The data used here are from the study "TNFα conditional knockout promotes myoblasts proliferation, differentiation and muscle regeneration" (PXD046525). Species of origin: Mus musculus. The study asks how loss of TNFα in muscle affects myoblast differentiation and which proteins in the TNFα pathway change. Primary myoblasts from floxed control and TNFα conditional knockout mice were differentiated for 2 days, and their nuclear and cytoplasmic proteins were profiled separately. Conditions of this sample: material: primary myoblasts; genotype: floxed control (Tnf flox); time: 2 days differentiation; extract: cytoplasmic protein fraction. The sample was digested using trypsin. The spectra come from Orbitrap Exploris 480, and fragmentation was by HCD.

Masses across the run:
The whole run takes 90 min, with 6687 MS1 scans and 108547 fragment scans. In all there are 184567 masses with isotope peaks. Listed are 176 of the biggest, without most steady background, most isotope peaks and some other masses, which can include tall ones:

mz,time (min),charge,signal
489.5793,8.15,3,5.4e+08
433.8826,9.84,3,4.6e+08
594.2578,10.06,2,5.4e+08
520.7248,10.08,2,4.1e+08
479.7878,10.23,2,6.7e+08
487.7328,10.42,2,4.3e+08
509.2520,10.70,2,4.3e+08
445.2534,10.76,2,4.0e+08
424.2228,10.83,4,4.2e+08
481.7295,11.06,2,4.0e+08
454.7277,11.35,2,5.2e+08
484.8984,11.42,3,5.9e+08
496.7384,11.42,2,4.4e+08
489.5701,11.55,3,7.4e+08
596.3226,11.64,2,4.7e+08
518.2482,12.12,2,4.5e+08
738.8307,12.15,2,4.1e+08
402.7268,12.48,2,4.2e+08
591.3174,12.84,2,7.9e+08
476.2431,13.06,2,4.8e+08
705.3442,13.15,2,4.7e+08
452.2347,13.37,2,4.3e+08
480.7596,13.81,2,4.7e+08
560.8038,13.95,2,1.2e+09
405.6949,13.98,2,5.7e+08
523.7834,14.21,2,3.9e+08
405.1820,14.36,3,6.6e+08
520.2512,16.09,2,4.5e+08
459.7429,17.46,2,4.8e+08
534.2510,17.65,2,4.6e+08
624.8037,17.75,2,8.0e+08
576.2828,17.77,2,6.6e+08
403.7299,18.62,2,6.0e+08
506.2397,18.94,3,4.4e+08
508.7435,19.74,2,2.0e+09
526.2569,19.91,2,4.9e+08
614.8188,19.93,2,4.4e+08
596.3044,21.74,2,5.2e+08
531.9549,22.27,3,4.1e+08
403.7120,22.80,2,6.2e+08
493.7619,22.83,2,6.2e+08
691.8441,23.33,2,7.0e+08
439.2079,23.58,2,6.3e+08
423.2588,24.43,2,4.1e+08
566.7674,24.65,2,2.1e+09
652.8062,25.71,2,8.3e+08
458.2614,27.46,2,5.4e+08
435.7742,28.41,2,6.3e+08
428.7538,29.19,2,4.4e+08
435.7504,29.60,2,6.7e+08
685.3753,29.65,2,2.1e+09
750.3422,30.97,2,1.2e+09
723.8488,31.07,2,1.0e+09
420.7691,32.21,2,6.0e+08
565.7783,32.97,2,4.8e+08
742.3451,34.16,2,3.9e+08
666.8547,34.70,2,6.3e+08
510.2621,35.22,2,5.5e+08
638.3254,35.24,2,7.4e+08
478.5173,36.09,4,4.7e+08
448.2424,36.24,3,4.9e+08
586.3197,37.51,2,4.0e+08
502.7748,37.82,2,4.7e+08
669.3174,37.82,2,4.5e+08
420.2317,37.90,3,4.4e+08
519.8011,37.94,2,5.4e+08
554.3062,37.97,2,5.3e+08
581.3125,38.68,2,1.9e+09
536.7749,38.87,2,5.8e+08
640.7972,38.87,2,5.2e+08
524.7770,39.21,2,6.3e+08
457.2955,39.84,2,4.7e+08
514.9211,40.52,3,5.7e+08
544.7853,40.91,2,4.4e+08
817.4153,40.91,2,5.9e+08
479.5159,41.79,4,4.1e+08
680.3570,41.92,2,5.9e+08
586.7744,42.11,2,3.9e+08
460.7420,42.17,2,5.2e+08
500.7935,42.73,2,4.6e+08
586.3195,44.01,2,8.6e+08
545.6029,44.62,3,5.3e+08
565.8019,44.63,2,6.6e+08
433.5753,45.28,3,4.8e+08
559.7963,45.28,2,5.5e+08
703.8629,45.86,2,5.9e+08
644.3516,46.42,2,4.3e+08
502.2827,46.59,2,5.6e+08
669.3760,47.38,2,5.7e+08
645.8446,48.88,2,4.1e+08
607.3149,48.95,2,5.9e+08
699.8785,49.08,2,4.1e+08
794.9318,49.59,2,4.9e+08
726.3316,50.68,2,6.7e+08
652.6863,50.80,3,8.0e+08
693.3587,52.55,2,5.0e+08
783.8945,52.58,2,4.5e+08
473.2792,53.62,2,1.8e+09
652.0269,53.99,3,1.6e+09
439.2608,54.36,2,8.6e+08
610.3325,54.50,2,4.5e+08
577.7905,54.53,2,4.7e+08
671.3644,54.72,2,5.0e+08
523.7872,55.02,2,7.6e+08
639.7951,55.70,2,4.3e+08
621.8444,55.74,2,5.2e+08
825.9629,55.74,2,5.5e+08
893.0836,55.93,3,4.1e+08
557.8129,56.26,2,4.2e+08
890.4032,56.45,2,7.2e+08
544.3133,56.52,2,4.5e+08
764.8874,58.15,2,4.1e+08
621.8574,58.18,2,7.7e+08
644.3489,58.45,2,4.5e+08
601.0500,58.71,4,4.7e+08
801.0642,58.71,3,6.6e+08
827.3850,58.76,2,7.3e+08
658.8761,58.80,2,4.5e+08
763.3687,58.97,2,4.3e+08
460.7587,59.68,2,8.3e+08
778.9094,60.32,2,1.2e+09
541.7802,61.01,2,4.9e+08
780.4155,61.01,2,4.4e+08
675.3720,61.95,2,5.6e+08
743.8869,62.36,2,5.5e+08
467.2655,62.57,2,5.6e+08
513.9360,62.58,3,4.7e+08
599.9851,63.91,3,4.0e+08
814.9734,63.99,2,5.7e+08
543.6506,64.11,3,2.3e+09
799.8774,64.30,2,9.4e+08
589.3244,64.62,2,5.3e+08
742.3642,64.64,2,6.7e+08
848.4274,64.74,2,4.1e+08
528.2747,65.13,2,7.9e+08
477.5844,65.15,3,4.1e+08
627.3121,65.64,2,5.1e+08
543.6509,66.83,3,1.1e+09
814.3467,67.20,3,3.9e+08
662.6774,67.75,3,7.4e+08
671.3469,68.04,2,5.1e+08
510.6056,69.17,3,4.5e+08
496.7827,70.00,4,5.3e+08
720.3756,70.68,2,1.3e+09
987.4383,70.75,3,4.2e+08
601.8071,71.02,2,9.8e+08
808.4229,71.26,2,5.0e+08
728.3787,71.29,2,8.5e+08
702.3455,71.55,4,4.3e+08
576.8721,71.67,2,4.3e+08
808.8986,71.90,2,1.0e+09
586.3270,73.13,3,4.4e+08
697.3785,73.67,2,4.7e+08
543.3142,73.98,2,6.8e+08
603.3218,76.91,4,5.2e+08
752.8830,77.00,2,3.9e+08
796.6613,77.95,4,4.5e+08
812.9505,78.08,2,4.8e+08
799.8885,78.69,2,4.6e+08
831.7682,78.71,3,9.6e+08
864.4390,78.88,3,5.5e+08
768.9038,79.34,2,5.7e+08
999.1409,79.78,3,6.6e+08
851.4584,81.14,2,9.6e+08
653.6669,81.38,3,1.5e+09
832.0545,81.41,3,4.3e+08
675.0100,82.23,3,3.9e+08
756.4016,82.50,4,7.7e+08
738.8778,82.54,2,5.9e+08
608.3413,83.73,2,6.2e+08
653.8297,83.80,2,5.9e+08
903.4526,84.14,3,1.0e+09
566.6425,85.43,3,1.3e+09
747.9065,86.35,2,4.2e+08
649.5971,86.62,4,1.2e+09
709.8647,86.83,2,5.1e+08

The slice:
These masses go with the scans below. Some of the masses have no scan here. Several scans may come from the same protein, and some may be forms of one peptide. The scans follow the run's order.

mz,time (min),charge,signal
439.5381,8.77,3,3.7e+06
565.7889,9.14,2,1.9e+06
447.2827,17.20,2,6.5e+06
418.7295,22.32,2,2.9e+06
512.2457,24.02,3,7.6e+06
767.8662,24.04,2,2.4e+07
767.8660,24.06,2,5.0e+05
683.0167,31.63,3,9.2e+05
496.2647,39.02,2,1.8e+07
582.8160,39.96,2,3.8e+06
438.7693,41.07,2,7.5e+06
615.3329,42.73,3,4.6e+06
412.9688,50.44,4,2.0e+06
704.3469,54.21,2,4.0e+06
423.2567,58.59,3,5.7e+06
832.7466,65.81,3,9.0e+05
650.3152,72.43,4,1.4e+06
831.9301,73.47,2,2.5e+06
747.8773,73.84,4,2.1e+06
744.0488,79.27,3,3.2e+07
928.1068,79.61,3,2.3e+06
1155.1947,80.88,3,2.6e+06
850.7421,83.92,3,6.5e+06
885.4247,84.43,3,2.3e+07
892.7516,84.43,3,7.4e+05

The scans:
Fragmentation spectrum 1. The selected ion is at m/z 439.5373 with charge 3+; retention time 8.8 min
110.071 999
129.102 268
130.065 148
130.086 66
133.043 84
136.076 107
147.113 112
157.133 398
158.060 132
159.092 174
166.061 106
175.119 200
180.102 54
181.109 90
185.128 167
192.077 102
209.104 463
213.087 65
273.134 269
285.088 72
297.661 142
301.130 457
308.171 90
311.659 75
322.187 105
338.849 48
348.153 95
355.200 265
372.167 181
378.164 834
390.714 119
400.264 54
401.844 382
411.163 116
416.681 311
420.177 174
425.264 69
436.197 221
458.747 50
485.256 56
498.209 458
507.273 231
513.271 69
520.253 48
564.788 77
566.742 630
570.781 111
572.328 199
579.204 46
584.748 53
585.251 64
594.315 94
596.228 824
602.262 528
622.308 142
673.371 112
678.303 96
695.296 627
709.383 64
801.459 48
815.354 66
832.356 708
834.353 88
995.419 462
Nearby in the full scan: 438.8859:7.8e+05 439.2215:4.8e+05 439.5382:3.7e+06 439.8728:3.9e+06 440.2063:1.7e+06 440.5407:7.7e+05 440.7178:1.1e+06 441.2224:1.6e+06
Hits: {"LAHYHVC[+57.0215]C[+57.0215]TR": "99%"}
From: Bifunctional UDP-N-acetylglucosamine 2-epimerase/N-acetylmannosamine kinase (Gne, Q91WG8)
Interpreted peaks: 110.071 = Imm-H | 133.043 = Imm-C(cam) | 136.076 = Imm-Y | 157.133 = a2 | 175.119 = y1 | 181.109 = int(AH-28) | 185.128 = b2 | 209.104 = int(AH) | 273.134 = int(HY-28) | 301.130 = int(HY) | 311.659 = b5^2 | 322.187 = b3 | 348.153 = y5^2 | 372.167 = int(AHY) | 378.164 = y8^3 | 401.844 = y9^3 | 416.681 = y6^2 | 436.197 = y3 | 485.256 = b4 | 498.209 = y7^2 | 566.742 = y8^2 | 579.204 = y4-17 | 594.315 = a5 | 596.228 = y4 | 602.262 = y9^2 | 622.308 = b5 | 695.296 = y5 | 832.356 = y6 | 995.419 = y7

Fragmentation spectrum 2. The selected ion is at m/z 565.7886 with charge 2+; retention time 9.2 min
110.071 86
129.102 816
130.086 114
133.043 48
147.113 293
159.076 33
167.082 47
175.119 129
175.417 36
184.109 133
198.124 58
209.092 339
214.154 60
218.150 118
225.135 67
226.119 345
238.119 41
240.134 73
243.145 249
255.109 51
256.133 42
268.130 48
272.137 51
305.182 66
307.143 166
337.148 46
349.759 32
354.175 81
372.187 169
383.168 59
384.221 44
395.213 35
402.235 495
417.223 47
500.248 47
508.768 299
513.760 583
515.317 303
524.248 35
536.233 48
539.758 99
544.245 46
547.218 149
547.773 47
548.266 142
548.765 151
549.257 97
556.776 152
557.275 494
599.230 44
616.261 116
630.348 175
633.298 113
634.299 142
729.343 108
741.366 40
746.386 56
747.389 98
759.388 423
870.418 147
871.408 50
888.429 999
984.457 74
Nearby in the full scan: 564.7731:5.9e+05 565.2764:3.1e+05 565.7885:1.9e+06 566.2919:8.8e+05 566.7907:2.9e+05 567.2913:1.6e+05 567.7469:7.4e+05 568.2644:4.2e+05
Hits: {"NKEEDLPSAK": "99%"}
From: Endoplasmic reticulum lectin 1 (Erlec1, Q8VEH8)
Interpreted peaks: 129.102 = y1-18 | 130.086 = y1-17 | 147.113 = y1 | 159.076 = int(SA) | 218.150 = y2 | 225.135 = b2-18 | 226.119 = b2-17 | 243.145 = b2 | 305.182 = y3 | 354.175 = b3-18 | 372.187 = b3 | 384.221 = y4-18 | 402.235 = y4 | 500.248 = y9-17^2 | 508.768 = y9^2 | 515.317 = y5 | 556.776 = prec-18^2 | 557.275 = prec-17^2 | 599.230 = b5-17 | 616.261 = b5 | 630.348 = y6 | 729.343 = b6 | 759.388 = y7 | 870.418 = y8-18 | 871.408 = y8-17 | 888.429 = y8 | 984.457 = b9

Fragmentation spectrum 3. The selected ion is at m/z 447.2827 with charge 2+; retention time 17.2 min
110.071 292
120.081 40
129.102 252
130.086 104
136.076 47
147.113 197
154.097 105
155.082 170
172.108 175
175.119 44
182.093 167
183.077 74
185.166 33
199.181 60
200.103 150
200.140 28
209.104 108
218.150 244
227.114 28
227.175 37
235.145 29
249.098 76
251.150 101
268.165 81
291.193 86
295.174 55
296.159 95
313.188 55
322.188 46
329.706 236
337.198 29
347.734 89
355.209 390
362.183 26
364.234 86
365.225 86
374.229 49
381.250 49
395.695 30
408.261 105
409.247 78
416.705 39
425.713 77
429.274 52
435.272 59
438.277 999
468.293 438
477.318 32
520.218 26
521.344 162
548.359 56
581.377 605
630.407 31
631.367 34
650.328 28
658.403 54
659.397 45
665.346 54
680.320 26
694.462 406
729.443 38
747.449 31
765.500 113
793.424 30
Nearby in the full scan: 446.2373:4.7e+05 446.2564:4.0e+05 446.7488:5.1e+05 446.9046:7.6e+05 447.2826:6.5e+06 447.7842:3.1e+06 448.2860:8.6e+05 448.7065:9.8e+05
Hits: {"QAILLHAK": "99%"}
From: Dephospho-CoA kinase domain-containing protein (Dcakd, Q8BHC4)
Interpreted peaks: 110.071 = Imm-H | 129.102 = y1-18 | 130.086 = y1-17 | 147.113 = y1 | 172.108 = a2 | 182.093 = b2-18 | 183.077 = b2-17 | 199.181 = int(IL-28) | 200.103 = b2 | 200.140 = y2-18 | 209.104 = int(HA) | 218.150 = y2 | 227.175 = int(IL) | 251.150 = int(LH) | 291.193 = y5^2 | 295.174 = b3-18 | 296.159 = b3-17 | 313.188 = b3 | 322.188 = int(LHA) | 329.706 = b6-18^2 | 337.198 = y3-18 | 347.734 = y6^2 | 355.209 = y3 | 364.234 = int(LLH) | 365.225 = b7-18^2 | 374.229 = b7^2 | 408.261 = b4-18 | 409.247 = b4-17 | 435.272 = int(LLHA) | 438.277 = prec-18^2 | 468.293 = y4 | 477.318 = int(ILLH) | 521.344 = b5-18 | 581.377 = y5 | 658.403 = b6-18 | 694.462 = y6 | 729.443 = b7-18 | 747.449 = b7 | 765.500 = y7

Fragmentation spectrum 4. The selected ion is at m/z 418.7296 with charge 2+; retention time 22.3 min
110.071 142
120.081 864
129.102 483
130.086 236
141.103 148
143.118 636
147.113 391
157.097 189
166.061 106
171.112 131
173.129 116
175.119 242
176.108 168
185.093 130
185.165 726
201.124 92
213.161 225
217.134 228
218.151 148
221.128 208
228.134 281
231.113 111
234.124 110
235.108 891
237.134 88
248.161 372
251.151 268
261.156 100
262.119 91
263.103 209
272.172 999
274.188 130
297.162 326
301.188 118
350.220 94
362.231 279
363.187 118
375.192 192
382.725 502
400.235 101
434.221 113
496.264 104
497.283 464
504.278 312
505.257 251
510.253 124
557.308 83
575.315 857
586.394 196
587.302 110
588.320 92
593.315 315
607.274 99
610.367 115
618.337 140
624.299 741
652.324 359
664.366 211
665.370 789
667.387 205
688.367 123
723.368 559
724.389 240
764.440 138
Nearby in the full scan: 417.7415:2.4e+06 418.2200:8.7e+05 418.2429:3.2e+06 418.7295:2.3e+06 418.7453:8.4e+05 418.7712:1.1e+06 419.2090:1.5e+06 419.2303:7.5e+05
Hits: {"IVNFDTK": "99%"}
From: Glycosyltransferase 8 domain-containing protein 1 (Glt8d1, Q6NSU3)
Interpreted peaks: 120.081 = Imm-F | 129.102 = y1-18 | 130.086 = y1-17 | 147.113 = y1 | 185.165 = a2 | 213.161 = b2 | 248.161 = y2 | 363.187 = y3 | 510.253 = y4 | 607.274 = y5-17 | 624.299 = y5 | 723.368 = y6

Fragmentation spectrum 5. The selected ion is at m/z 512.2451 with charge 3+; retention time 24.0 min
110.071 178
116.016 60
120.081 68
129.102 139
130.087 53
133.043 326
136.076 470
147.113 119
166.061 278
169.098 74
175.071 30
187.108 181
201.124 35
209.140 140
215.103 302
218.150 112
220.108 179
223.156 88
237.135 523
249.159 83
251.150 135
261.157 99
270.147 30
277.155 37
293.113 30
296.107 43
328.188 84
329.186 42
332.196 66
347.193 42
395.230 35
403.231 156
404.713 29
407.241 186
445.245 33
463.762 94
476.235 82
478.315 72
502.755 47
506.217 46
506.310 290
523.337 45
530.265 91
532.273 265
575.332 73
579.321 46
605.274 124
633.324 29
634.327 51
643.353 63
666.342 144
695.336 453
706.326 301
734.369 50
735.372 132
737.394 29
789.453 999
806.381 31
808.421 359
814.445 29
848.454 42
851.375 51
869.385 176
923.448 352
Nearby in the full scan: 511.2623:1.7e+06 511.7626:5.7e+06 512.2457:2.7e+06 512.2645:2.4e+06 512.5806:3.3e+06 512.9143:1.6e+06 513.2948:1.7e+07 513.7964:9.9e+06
Hits: {"HLVGVC[+57.0215]YTEEEAK": "99%"}
From: Cytochrome c1, heme protein, mitochondrial (Cyc1, Q9D0M3)
Interpreted peaks: 110.071 = Imm-H | 129.102 = y1-18 | 130.087 = y1-17 | 133.043 = Imm-C(cam) | 136.076 = Imm-Y | 147.113 = y1 | 201.124 = y2-17 | 218.150 = y2 | 223.156 = a2 | 251.150 = b2 | 329.186 = y3-18 | 347.193 = y3 | 407.241 = b4 | 476.235 = y4 | 478.315 = a5 | 506.310 = b5 | 605.274 = y5 | 666.342 = b6 | 706.326 = y6 | 851.375 = y7-18 | 869.385 = y7

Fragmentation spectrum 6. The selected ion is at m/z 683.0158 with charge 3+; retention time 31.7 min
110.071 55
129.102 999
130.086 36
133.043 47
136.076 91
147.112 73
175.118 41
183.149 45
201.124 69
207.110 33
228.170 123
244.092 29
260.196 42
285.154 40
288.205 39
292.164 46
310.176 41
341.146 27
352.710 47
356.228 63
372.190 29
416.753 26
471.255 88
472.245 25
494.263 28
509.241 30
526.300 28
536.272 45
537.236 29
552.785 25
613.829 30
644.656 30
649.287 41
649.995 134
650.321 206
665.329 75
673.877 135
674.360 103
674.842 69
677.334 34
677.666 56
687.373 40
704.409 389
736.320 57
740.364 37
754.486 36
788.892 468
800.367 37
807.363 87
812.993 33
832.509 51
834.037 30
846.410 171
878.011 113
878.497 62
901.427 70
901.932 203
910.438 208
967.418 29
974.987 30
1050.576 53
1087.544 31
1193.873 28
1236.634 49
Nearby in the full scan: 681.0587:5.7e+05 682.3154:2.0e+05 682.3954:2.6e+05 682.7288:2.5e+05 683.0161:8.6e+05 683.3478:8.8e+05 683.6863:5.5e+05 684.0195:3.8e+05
Hits: {"VKQDPDQGESMKPLTFAR": "99%"}
From: Glycosyltransferase 8 domain-containing protein 1 (Glt8d1, Q6NSU3)
Interpreted peaks: 175.118 = y1 | 228.170 = b2 | 244.092 = int(QD) | 341.146 = int(QDP) | 352.710 = y6^2 | 356.228 = b3 | 416.753 = y7^2 | 471.255 = b4 | 494.263 = y4 | 665.329 = b6-18 | 677.334 = prec-17^3 | 677.666 = prec-17^3 isotope | 687.373 = y6-17 | 704.409 = y6 | 740.364 = y13^2 | 788.892 = y14^2 | 832.509 = y7 | 846.410 = y15^2 | 901.427 = b16^2 | 901.932 = y16-17^2 | 910.438 = y16^2 | 1050.576 = y9 | 1236.634 = y11

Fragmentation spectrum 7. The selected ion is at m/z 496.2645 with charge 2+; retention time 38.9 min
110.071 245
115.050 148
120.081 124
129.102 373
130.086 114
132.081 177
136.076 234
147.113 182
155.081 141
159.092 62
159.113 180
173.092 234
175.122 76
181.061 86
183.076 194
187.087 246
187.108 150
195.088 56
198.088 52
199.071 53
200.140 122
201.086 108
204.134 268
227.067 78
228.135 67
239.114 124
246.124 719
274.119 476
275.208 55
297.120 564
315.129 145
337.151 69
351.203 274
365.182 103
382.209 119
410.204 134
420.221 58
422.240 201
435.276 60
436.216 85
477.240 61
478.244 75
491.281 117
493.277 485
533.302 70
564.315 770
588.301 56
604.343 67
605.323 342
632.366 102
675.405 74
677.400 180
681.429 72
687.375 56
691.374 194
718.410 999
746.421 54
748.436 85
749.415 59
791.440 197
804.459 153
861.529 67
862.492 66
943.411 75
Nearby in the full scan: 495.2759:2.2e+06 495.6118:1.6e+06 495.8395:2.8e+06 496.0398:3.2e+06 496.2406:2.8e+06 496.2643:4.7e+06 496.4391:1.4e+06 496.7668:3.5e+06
Hits: {"SWLNSGSLK": "90%"}
From: Glycosyltransferase 8 domain-containing protein 1 (Glt8d1, Q6NSU3)
Interpreted peaks: 129.102 = y1-18 | 130.086 = y1-17 | 147.113 = y1 | 159.092 = Imm-W | 246.124 = a2 | 274.119 = b2 | 491.281 = y5 | 588.301 = y6-17 | 605.323 = y6 | 718.410 = y7
Looks chimeric with: EANLAAAFGK (2+, m/z 496.26): 201.086 = b2 | 204.134 = y2 | 315.129 = b3 | 351.203 = y3 | 422.240 = y4 | 493.277 = y5 | 564.315 = y6 | 677.400 = y7 | 791.440 = y8

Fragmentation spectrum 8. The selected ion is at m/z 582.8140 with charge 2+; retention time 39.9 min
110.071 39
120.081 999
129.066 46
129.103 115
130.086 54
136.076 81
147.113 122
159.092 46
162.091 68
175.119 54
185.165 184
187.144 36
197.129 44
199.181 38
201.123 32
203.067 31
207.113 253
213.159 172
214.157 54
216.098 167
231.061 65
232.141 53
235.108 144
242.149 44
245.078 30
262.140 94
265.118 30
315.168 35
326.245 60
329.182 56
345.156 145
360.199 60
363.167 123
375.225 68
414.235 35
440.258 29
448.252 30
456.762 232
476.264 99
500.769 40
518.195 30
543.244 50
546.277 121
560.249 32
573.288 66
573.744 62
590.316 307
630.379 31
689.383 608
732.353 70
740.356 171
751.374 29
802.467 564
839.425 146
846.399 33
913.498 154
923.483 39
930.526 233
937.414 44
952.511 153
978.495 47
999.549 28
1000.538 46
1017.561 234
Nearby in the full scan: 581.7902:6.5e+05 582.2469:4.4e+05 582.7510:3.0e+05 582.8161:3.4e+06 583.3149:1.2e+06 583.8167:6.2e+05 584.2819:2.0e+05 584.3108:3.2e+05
Hits: {"FSQIVNTLDK": "90%"}
From: Ephrin type-B receptor 3 (Ephb3, P54754)
Interpreted peaks: 120.081 = Imm-F | 129.103 = y1-18 | 130.086 = y1-17 | 147.113 = y1 | 185.165 = int(IV-28) | 207.113 = a2 | 213.159 = int(IV) | 214.157 = int(QI-28) | 216.098 = int(SQ) | 235.108 = b2 | 242.149 = int(QI) | 262.140 = y2 | 315.168 = int(VNT) | 329.182 = int(SQI) | 345.156 = b3-18 | 363.167 = b3 | 375.225 = y3 | 456.762 = y8-18^2 | 500.769 = y9-17^2 | 573.288 = y5-17 | 590.316 = y5 | 689.383 = y6 | 802.467 = y7 | 913.498 = y8-17 | 930.526 = y8 | 999.549 = y9-18 | 1000.538 = y9-17 | 1017.561 = y9

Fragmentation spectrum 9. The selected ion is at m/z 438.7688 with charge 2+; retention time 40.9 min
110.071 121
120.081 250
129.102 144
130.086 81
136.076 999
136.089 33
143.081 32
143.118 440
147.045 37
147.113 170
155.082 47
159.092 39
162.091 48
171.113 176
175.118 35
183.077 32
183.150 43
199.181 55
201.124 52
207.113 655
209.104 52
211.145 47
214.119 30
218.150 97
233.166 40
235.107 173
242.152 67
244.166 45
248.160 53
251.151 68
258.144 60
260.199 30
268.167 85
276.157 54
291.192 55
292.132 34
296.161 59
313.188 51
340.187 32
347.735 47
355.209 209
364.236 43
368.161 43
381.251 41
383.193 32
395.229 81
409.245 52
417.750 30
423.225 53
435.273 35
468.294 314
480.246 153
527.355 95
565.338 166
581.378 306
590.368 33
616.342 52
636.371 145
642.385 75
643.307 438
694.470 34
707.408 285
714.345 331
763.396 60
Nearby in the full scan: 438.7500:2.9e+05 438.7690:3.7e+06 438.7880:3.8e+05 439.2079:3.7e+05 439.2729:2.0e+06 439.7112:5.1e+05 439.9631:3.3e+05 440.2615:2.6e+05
Compared with scan 3, this peptide measures about 17.03 Da lighter. Shared peaks include scan 3's y1, y2, y3, y4, y5, y5^2 and y6^2. Shifted by that mass: scan 3's b2 to 183.077, b3 to 296.161.
Hits: {"[-17.0265]-QAILLHAK": "99%"}
From: Dephospho-CoA kinase domain-containing protein (Dcakd, Q8BHC4)
Interpreted peaks: 110.071 = Imm-H | 129.102 = y1-18 | 130.086 = y1-17 | 147.113 = y1 | 155.082 = a2 | 183.077 = b2 | 201.124 = y2-17 | 218.150 = y2 | 268.167 = a3 | 291.192 = y5^2 | 296.161 = b3 | 347.735 = y6^2 | 355.209 = y3 | 364.236 = int(LLH) | 381.251 = a4 | 409.245 = b4 | 435.273 = int(LLHA) | 468.294 = y4 | 581.378 = y5

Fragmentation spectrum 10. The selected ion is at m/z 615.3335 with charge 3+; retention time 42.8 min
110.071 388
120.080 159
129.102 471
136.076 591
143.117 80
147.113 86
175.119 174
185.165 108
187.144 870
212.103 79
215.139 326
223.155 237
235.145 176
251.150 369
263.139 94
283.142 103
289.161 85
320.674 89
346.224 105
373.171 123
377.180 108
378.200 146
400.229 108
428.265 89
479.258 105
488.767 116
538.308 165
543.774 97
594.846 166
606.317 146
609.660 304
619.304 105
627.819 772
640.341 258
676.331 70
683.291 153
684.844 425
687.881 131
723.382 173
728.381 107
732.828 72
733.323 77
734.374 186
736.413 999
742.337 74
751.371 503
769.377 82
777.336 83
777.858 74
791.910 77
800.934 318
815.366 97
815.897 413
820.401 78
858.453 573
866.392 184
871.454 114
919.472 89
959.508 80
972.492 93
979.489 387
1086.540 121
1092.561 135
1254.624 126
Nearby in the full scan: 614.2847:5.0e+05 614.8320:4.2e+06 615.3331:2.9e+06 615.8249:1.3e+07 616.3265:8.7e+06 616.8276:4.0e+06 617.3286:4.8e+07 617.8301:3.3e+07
Hits: {"KDEPWLVPRPPEPQR": "99%"}
From: Evolutionarily conserved signaling intermediate in Toll pathway, mitochondrial (Ecsit, Q9QZH6)
Interpreted peaks: 175.119 = y1 | 373.171 = b3 | 400.229 = y3 | 488.767 = y8^2 | 538.308 = y9^2 | 594.846 = y10^2 | 609.660 = prec-17^3 | 687.881 = y11^2 | 723.382 = y6 | 736.413 = y12^2 | 751.371 = b6-18 | 769.377 = b6 | 800.934 = y13^2 | 858.453 = y14^2 | 959.508 = y8-17

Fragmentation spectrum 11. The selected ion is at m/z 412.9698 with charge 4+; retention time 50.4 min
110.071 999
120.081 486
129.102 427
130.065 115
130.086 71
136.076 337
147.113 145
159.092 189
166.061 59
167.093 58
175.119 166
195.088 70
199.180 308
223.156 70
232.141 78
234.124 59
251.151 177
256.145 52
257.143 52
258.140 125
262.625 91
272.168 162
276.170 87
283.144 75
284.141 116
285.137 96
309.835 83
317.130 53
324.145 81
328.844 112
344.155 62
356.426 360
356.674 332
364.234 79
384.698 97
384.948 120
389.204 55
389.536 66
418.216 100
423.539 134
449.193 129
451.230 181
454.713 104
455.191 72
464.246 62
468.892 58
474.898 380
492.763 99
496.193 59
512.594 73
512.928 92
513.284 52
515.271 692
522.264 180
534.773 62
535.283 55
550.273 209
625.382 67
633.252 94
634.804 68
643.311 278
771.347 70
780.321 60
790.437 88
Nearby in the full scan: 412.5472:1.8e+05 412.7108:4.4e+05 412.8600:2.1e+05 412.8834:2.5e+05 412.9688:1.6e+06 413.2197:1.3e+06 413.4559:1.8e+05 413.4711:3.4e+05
Hits: {"LLHWN[+0.9840]GHFKPWGR": "98%"}
From: Glycosyltransferase 8 domain-containing protein 1 (Glt8d1, Q6NSU3)
Interpreted peaks: 110.071 = Imm-H | 120.081 = Imm-F | 159.092 = Imm-W | 167.093 = int(GH-28) | 175.119 = y1 | 195.088 = int(GH) | 199.180 = a2 | 223.156 = int(LH-28) | 232.141 = y2 | 251.151 = int(LH) | 256.145 = int(PW-28) | 258.140 = y4^2 | 276.170 = int(FK) | 284.141 = int(PW) | 285.137 = int(HF) | 309.835 = y7^3 | 324.145 = int(HW) | 328.844 = y8^3 | 356.426 = y11^4 | 356.674 = y11^4 isotope | 364.234 = b3 | 384.698 = y12^4 | 384.948 = y12^4 isotope | 418.216 = y3 | 464.246 = y7^2 | 474.898 = y11^3 | 492.763 = y8^2 | 496.193 = int(HWN[+0.9840]G) | 512.594 = y12^3 | 512.928 = y12^3 isotope | 515.271 = y4 | 550.273 = y9^2 | 634.804 = y10-17^2 | 643.311 = y10^2 | 790.437 = y6

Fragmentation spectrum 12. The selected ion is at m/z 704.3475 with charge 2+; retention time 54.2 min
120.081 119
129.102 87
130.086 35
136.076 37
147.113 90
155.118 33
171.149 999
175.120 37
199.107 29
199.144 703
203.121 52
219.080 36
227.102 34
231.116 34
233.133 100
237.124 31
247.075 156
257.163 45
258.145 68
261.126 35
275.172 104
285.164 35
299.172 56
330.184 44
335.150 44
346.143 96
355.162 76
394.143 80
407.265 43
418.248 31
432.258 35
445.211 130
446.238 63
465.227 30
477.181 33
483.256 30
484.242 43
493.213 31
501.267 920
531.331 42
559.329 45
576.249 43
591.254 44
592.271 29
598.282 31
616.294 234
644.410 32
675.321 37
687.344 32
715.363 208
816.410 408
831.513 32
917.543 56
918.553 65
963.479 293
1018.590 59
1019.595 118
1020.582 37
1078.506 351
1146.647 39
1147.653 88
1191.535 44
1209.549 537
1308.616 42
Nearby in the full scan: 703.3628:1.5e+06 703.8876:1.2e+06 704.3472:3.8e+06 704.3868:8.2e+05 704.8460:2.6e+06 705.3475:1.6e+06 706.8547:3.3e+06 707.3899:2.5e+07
Hits: {"VVMDFTVDPEQK": "99%"}
From: Small ribosomal subunit protein mS39 (Ptcd3, Q14C51)
Interpreted peaks: 120.081 = Imm-F | 129.102 = y1-18 | 130.086 = y1-17 | 147.113 = y1 | 171.149 = a2 | 199.107 = int(PE-28) | 199.144 = b2 | 203.121 = int(VM-28) | 219.080 = int(MD-28) | 227.102 = int(PE) | 231.116 = int(VM) | 247.075 = int(MD) | 257.163 = y2-18 | 258.145 = y2-17 | 275.172 = y2 | 330.184 = b3 | 346.143 = int(VMD) | 355.162 = int(PEQ) | 394.143 = int(MDF) | 445.211 = b4 | 483.256 = y4-18 | 484.242 = y4-17 | 493.213 = int(VMDF) | 501.267 = y4 | 598.282 = y5-18 | 616.294 = y5 | 675.321 = b6-18 | 715.363 = y6 | 816.410 = y7 | 963.479 = y8 | 1078.506 = y9 | 1191.535 = y10-18 | 1209.549 = y10 | 1308.616 = y11

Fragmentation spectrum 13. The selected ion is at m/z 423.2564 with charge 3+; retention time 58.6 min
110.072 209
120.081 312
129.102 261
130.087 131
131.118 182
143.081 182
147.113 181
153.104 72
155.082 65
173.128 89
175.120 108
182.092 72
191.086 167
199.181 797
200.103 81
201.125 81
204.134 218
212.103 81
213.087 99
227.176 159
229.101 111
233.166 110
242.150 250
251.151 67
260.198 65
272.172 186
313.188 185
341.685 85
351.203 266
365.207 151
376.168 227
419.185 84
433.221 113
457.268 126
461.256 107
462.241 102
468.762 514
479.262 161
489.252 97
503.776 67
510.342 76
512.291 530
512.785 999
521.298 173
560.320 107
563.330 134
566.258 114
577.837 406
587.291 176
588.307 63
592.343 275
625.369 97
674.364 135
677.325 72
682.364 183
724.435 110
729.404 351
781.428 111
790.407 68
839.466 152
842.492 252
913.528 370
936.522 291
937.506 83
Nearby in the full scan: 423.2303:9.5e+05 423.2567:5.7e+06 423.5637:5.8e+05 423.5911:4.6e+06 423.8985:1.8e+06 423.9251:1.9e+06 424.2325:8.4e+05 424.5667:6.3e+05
Hits: {"ILQALHLQFGK": "99%"}
From: Bifunctional UDP-N-acetylglucosamine 2-epimerase/N-acetylmannosamine kinase (Gne, Q91WG8)
Interpreted peaks: 110.072 = Imm-H | 120.081 = Imm-F | 129.102 = y1-18 | 130.087 = y1-17 | 147.113 = y1 | 199.181 = a2 | 200.103 = int(QA) | 204.134 = y2 | 227.176 = b2 | 242.150 = int(LQ) | 251.151 = int(LH) | 313.188 = int(LQA) | 351.203 = y3 | 365.207 = y6^2 | 457.268 = y8^2 | 462.241 = y4-17 | 479.262 = y4 | 512.785 = y9-17^2 | 521.298 = y9^2 | 577.837 = y10^2 | 592.343 = y5 | 729.404 = y6 | 842.492 = y7 | 913.528 = y8
Looks chimeric with: ISMPDVDLHIK (3+, m/z 423.23): 201.125 = b2 | 260.198 = y2 | 510.342 = y4 | 625.369 = y5 | 724.435 = y6 | 839.466 = y7 | 936.522 = y8

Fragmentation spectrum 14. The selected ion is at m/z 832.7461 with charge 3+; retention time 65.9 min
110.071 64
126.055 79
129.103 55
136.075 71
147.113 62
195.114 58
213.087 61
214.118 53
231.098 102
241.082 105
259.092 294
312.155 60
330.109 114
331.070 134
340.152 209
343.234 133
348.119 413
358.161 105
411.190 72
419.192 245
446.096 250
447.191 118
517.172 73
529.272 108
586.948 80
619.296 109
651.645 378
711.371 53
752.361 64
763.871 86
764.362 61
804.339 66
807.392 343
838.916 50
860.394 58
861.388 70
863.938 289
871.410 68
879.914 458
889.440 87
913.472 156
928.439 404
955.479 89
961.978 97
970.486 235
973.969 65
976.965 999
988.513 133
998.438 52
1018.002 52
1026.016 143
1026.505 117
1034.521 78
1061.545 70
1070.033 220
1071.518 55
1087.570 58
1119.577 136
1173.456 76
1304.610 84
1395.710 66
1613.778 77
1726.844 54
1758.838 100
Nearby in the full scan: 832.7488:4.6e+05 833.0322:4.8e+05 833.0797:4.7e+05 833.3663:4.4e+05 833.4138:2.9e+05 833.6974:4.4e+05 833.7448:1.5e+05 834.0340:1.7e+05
Hits: {"EEVAQNVISMGNHVVQMEGTPVK": "99%"}
From: N-myc-interactor (Nmi, O35309)
Interpreted peaks: 110.071 = Imm-H | 129.103 = y1-18 | 147.113 = y1 | 231.098 = a2 | 241.082 = b2-18 | 259.092 = b2 | 340.152 = b3-18 | 343.234 = y3 | 358.161 = b3 | 411.190 = b4-18 | 752.361 = b7-18 | 763.871 = y14^2 | 807.392 = y15^2 | 863.938 = y16^2 | 889.440 = y8 | 913.472 = y17^2 | 961.978 = y18-17^2 | 970.486 = b9 | 988.513 = y9 | 1026.016 = y19-17^2 | 1034.521 = y19^2 | 1070.033 = y20^2 | 1087.570 = y10 | 1119.577 = y21^2 | 1395.710 = y13 | 1613.778 = y15 | 1726.844 = y16

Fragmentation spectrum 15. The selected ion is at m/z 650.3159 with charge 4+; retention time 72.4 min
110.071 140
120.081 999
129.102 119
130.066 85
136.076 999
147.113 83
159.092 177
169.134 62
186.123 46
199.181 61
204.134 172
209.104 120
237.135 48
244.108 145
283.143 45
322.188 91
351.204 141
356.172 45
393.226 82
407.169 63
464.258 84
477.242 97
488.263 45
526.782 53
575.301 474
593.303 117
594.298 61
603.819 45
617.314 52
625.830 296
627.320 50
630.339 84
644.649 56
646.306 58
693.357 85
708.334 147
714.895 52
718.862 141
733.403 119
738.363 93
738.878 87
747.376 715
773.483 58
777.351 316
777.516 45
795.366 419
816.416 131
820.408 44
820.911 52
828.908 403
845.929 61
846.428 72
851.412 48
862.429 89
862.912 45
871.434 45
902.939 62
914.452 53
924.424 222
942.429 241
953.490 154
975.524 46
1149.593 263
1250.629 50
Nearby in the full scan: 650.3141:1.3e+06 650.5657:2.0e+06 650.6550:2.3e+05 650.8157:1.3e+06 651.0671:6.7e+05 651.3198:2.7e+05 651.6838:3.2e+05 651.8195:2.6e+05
Hits: {"AHLAAEDSFYGWTPVHWAAHFGK": "99%"}
From: Ankyrin repeat domain-containing protein 10 (Ankrd10, Q99LW0)
Interpreted peaks: 110.071 = Imm-H | 120.081 = Imm-F | 129.102 = y1-18 | 136.076 = Imm-Y | 147.113 = y1 | 159.092 = Imm-W | 186.123 = y2-18 | 204.134 = y2 | 209.104 = b2 | 237.135 = int(VH) | 244.108 = int(GW) | 322.188 = b3 | 351.204 = y3 | 356.172 = int(AHF) | 393.226 = b4 | 407.169 = int(YGW) | 464.258 = b5 | 477.242 = y8^2 | 488.263 = y4 | 526.782 = y9^2 | 575.301 = y10^2 | 593.303 = b6 | 617.314 = y11-17^2 | 625.830 = y11^2 | 630.339 = y6 | 708.334 = b7 | 718.862 = y12^2 | 738.363 = y13-18^2 | 747.376 = y13^2 | 777.351 = b8-18 | 795.366 = b8 | 816.416 = y7 | 820.408 = y14-17^2 | 820.911 = y14-17^2 isotope | 828.908 = y14^2 | 924.424 = b9-18 | 942.429 = b9 | 953.490 = y8 | 1149.593 = y10 | 1250.629 = y11

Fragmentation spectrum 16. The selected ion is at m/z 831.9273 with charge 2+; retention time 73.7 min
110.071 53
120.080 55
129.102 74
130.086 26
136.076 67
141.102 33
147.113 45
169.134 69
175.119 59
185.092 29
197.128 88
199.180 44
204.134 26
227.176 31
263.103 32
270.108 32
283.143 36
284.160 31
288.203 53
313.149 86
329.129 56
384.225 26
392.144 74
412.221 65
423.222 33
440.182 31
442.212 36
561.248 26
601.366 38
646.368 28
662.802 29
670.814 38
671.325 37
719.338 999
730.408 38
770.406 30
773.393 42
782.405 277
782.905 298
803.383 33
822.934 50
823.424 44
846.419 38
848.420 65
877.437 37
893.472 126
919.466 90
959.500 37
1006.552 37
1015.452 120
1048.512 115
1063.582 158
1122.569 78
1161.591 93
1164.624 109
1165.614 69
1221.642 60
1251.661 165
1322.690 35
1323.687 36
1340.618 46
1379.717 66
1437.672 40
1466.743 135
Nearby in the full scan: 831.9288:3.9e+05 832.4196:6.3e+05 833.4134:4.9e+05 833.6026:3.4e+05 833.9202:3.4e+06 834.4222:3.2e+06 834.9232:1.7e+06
Hits: {"APC[+57.0215]IVYIDEIDAVGK": "90%"}
From: Mitochondrial inner membrane m-AAA protease component paraplegin (Spg7, Q3ULF4)
Interpreted peaks: 129.102 = y1-18 | 130.086 = y1-17 | 136.076 = Imm-Y | 141.102 = a2 | 147.113 = y1 | 204.134 = y2 | 329.129 = b3 | 442.212 = b4 | 846.419 = y8 | 959.500 = y9 | 1122.569 = y10 | 1221.642 = y11

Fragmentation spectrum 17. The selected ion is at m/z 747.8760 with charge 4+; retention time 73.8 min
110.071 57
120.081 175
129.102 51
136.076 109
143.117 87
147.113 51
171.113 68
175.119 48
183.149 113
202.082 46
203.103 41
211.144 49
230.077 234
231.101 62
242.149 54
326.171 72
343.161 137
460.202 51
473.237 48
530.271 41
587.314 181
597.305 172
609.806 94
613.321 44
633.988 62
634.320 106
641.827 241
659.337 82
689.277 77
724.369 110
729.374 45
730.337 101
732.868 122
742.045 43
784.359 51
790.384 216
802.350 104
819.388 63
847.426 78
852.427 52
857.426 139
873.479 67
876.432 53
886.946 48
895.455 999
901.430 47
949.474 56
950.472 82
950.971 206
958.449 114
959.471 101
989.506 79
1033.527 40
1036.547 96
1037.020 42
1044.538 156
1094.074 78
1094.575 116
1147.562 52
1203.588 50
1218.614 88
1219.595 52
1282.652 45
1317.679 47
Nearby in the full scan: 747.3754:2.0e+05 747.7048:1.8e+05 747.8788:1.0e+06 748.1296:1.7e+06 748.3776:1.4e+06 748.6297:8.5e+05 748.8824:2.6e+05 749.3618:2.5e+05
Hits: {"NDISDSGIVGLQPIDFVASAHQHPVSER": "99%"}
From: Glycosyltransferase 8 domain-containing protein 1 (Glt8d1, Q6NSU3)
Interpreted peaks: 110.071 = Imm-H | 120.081 = Imm-F | 143.117 = int(GI-28) | 171.113 = int(GI) | 175.119 = y1 | 183.149 = int(PI-28) | 202.082 = a2 | 211.144 = int(PI) | 230.077 = b2 | 242.149 = int(LQ) | 326.171 = int(PID) | 343.161 = b3 | 473.237 = y4-17 | 587.314 = y5 | 597.305 = y16^3 | 609.806 = y11^2 | 659.337 = y12^2 | 689.277 = b7 | 724.369 = y6 | 732.868 = y13^2 | 784.359 = b8-18 | 790.384 = y14^2 | 802.350 = b8 | 852.427 = y7 | 886.946 = y16-17^2 | 895.455 = y16^2 | 901.430 = b9 | 950.472 = y17-18^2 | 950.971 = y17-17^2 | 958.449 = b10 | 959.471 = y17^2 | 989.506 = y8 | 1044.538 = y19^2 | 1094.074 = y20^2 | 1094.575 = y20^2 isotope | 1147.562 = y10 | 1218.614 = y11 | 1317.679 = y12

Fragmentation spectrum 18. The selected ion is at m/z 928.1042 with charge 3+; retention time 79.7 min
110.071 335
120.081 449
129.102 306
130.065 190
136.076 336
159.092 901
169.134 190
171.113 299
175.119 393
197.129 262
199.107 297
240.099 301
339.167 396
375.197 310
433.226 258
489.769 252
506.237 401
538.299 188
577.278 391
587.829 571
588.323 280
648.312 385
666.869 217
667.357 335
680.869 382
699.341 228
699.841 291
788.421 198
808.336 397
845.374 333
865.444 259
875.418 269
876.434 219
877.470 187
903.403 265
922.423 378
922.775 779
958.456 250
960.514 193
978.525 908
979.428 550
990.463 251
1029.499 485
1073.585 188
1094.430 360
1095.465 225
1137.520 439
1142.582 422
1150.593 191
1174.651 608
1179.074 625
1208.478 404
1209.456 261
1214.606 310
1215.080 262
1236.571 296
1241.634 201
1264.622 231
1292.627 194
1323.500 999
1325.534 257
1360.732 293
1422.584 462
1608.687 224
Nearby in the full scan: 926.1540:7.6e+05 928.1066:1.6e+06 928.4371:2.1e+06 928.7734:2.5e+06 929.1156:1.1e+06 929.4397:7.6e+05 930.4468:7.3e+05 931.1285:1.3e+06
Hits: {"TPLSDTLHLPVWVDNDGNC[+57.0215]AAMAER": "99%"}
From: Bifunctional UDP-N-acetylglucosamine 2-epimerase/N-acetylmannosamine kinase (Gne, Q91WG8)
Interpreted peaks: 110.071 = Imm-H | 159.092 = Imm-W | 169.134 = int(PV-28) | 171.113 = a2 | 175.119 = y1 | 197.129 = int(PV) | 199.107 = b2 | 375.197 = y3 | 433.226 = b8^2 | 489.769 = b9^2 | 506.237 = y4 | 538.299 = b10^2 | 577.278 = y5 | 587.829 = b11^2 | 648.312 = y6 | 680.869 = b12^2 | 808.336 = y7 | 845.374 = y15-18^2 | 865.444 = b8 | 922.423 = prec-17^3 | 960.514 = b9-18 | 978.525 = b9 | 1094.430 = y10 | 1174.651 = b11 | 1208.478 = y11 | 1323.500 = y12 | 1360.732 = b12 | 1422.584 = y13

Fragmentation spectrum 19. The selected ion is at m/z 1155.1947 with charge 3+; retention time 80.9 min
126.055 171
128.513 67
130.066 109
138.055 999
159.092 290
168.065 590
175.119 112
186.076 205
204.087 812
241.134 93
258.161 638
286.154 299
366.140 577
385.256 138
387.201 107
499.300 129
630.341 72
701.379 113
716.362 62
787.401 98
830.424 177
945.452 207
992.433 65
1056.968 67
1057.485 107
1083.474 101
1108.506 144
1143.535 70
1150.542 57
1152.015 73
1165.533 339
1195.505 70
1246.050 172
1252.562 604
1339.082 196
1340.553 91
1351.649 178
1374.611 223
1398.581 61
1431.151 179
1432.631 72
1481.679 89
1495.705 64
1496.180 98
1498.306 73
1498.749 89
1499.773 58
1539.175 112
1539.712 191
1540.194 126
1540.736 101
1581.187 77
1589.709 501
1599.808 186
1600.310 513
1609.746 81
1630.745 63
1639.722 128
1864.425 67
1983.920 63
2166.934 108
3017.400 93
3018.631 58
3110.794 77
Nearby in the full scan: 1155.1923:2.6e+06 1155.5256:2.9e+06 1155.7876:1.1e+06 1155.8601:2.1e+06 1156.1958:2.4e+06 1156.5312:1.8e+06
Hits: {"WVTSELAWTSHPESGWEEVSGYDEAMNPIR": "99%"}
From: Ephrin type-B receptor 3 (Ephb3, P54754)
Interpreted peaks: 159.092 = Imm-W | 175.119 = y1 | 258.161 = a2 | 286.154 = b2 | 385.256 = y3 | 387.201 = b3 | 499.300 = y4 | 630.341 = y5 | 701.379 = y6 | 716.362 = b6 | 787.401 = b7 | 830.424 = y7 | 945.452 = y8 | 992.433 = b17^2 | 1056.968 = b18^2 | 1083.474 = y19^2 | 1108.506 = y9 | 1143.535 = b10-18 | 1152.015 = y20^2 | 1165.533 = y10 | 1195.505 = y21^2 | 1246.050 = y22^2 | 1252.562 = y11 | 1339.082 = y23^2 | 1351.649 = y12 | 1374.611 = y24^2 | 1431.151 = y25^2 | 1539.175 = y27^2 | 1581.187 = y28-17^2 | 1589.709 = y28^2 | 1609.746 = y14 | 1630.745 = y29-17^2 | 1983.920 = b17

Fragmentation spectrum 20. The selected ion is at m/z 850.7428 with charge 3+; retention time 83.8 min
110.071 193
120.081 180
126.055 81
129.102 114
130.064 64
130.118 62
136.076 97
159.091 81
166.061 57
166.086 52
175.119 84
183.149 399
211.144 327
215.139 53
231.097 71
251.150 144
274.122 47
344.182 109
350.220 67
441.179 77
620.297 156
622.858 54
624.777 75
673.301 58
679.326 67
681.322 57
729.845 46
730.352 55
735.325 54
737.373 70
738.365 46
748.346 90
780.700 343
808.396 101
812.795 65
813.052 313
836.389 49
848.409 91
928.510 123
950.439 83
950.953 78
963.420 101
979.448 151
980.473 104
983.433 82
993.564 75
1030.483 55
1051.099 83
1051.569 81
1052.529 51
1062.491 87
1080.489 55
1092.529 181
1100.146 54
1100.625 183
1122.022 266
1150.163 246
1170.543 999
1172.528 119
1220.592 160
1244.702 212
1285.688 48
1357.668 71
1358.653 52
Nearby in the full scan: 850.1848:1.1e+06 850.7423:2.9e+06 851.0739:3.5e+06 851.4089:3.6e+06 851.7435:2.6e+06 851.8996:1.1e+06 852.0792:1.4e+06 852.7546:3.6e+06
Hits: {"LPPPMDC[+57.0215]PTALHQLMLDC[+57.0215]WVR": "99%"}
From: Ephrin type-B receptor 3 (Ephb3, P54754)
Interpreted peaks: 110.071 = Imm-H | 159.091 = Imm-W | 175.119 = y1 | 183.149 = a2 | 211.144 = b2 | 251.150 = int(LH) | 441.179 = int(PPMD) | 620.297 = y4 | 679.326 = y10^2 | 729.845 = b13^2 | 730.352 = b13^2 isotope | 735.325 = y5 | 748.346 = y18^3 | 780.700 = y19^3 | 813.052 = y20^3 | 848.409 = y6 | 979.448 = y7 | 1080.489 = b10 | 1092.529 = y8 | 1122.022 = y18^2 | 1170.543 = y19^2 | 1220.592 = y9

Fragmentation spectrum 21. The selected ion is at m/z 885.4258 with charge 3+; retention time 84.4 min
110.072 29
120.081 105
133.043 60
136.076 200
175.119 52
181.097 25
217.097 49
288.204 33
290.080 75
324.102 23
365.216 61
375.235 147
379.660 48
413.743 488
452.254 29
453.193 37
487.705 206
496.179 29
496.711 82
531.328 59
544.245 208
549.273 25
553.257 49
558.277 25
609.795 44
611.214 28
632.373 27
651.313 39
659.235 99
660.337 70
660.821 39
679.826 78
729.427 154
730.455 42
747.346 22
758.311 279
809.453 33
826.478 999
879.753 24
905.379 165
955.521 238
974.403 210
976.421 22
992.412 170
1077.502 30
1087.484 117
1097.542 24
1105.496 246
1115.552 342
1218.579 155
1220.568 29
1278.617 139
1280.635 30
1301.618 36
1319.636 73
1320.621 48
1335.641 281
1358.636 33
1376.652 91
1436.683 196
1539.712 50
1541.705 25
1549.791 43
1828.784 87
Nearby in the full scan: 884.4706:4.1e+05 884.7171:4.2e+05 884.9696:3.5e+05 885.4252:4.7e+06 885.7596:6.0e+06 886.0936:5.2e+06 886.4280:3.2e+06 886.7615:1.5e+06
Hits: {"HGGEDYVFSLLTGYC[+57.0215]EPPTGVSLR": "99%"}
From: Cytochrome c1, heme protein, mitochondrial (Cyc1, Q9D0M3)
Interpreted peaks: 110.072 = Imm-H | 120.081 = Imm-F | 133.043 = Imm-C(cam) | 136.076 = Imm-Y | 175.119 = y1 | 288.204 = y2 | 290.080 = int(C[+57.0215]E) | 324.102 = int(YC[+57.0215]) | 365.216 = y7^2 | 375.235 = y3 | 379.660 = b7^2 | 413.743 = y8^2 | 452.254 = int(PPTGV) | 453.193 = b8^2 | 487.705 = b9-18^2 | 496.179 = b5 | 496.711 = b9^2 | 531.328 = y5 | 544.245 = b10-18^2 | 549.273 = y10-18^2 | 553.257 = b10^2 | 558.277 = y10^2 | 609.795 = b11^2 | 632.373 = y6 | 651.313 = b12-18^2 | 679.826 = b13-18^2 | 729.427 = y7 | 758.311 = b7 | 809.453 = y8-17 | 826.478 = y8 | 879.753 = prec-17^3 | 905.379 = b8 | 955.521 = y9 | 974.403 = b9-18 | 992.412 = b9 | 1077.502 = a10 | 1087.484 = b10-18 | 1097.542 = y10-18 | 1105.496 = b10 | 1115.552 = y10 | 1218.579 = b11 | 1278.617 = y11 | 1301.618 = b12-18 | 1319.636 = b12 | 1335.641 = y12 | 1358.636 = b13-18 | 1376.652 = b13 | 1436.683 = y13 | 1539.712 = b14 | 1828.784 = b16

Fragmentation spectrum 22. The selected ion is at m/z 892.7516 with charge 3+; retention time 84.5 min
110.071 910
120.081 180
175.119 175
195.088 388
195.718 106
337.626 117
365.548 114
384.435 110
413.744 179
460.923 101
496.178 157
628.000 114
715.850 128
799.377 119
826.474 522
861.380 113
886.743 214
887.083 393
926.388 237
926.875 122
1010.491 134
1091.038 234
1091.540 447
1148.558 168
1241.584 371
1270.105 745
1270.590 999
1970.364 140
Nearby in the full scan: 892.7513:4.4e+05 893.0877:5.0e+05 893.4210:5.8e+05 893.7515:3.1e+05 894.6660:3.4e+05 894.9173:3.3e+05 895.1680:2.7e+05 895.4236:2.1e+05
Hits: {"HGGEDYVFSLLTGYC[+57.0215]EPPTGVSLR and a sodium ion in place of a proton (+21.982 Da), position not fixed by the fragments": "40%"}
From: Cytochrome c1, heme protein, mitochondrial (Cyc1, Q9D0M3), if the peptide is right
Interpreted peaks: 110.071 = Imm-H | 120.081 = Imm-F | 175.119 = y1 | 195.088 = b2 | 413.744 = y8^2 | 496.178 = b5 | 826.474 = y8 | 886.743 = prec-18^3 | 887.083 = prec-17^3 | 1091.038 = y19^2 | 1091.540 = y19^2 isotope | 1148.558 = y20^2 | 1241.584 = y22^2 | 1270.105 = y23^2

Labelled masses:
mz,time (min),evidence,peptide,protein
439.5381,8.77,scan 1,LAHYHVC[+57.0215]C[+57.0215]TR,Gne
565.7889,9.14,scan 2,NKEEDLPSAK,Erlec1
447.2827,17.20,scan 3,QAILLHAK,Dcakd
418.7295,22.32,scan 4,IVNFDTK,Glt8d1
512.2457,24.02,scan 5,HLVGVC[+57.0215]YTEEEAK,Cyc1
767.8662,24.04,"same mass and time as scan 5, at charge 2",HLVGVC[+57.0215]YTEEEAK,Cyc1
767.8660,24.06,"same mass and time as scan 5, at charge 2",HLVGVC[+57.0215]YTEEEAK,Cyc1
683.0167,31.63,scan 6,VKQDPDQGESMKPLTFAR,Glt8d1
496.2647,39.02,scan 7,SWLNSGSLK,Glt8d1
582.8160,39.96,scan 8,FSQIVNTLDK,Ephb3
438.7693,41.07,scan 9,[-17.0265]-QAILLHAK,Dcakd
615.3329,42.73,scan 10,KDEPWLVPRPPEPQR,Ecsit
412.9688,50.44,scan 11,LLHWN[+0.9840]GHFKPWGR,Glt8d1
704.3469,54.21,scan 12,VVMDFTVDPEQK,Ptcd3
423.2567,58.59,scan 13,ILQALHLQFGK,Gne
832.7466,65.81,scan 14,EEVAQNVISMGNHVVQMEGTPVK,Nmi
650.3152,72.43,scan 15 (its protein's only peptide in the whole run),AHLAAEDSFYGWTPVHWAAHFGK,Ankrd10 (rests on one peptide)
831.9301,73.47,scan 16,APC[+57.0215]IVYIDEIDAVGK,Spg7
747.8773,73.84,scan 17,NDISDSGIVGLQPIDFVASAHQHPVSER,Glt8d1
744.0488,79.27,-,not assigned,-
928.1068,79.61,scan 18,TPLSDTLHLPVWVDNDGNC[+57.0215]AAMAER,Gne
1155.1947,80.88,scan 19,WVTSELAWTSHPESGWEEVSGYDEAMNPIR,Ephb3
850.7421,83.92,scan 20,LPPPMDC[+57.0215]PTALHQLMLDC[+57.0215]WVR,Ephb3
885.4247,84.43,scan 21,HGGEDYVFSLLTGYC[+57.0215]EPPTGVSLR,Cyc1
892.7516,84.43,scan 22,"HGGEDYVFSLLTGYC[+57.0215]EPPTGVSLR plus a sodium ion in place of a proton (+21.982 Da), site not determined (only a guess)","Cyc1, if the peptide is right"

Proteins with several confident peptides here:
- Scans 1, 13 and 18: 3 peptides of Bifunctional UDP-N-acetylglucosamine 2-epimerase/N-acetylmannosamine kinase (Gne, Q91WG8). These scans cover residues 153-162, 343-353 and 502-526 of its 722 residues.
- Scans 4, 6, 7, 11 and 17: 5 peptides of Glycosyltransferase 8 domain-containing protein 1 (Glt8d1, Q6NSU3). These scans cover residues 35-62, 111-119, 125-131, 137-154 and 326-338 of its 371 residues.
- Scans 5 and 21: 2 peptides of Cytochrome c1, heme protein, mitochondrial (Cyc1, Q9D0M3). These scans cover residues 134-146 and 205-228 of its 325 residues. Scan 22 may belong here too.
- Scans 8, 19 and 20: 3 peptides of Ephrin type-B receptor 3 (Ephb3, P54754). These scans cover residues 39-68, 852-872 and 880-889 of its 993 residues.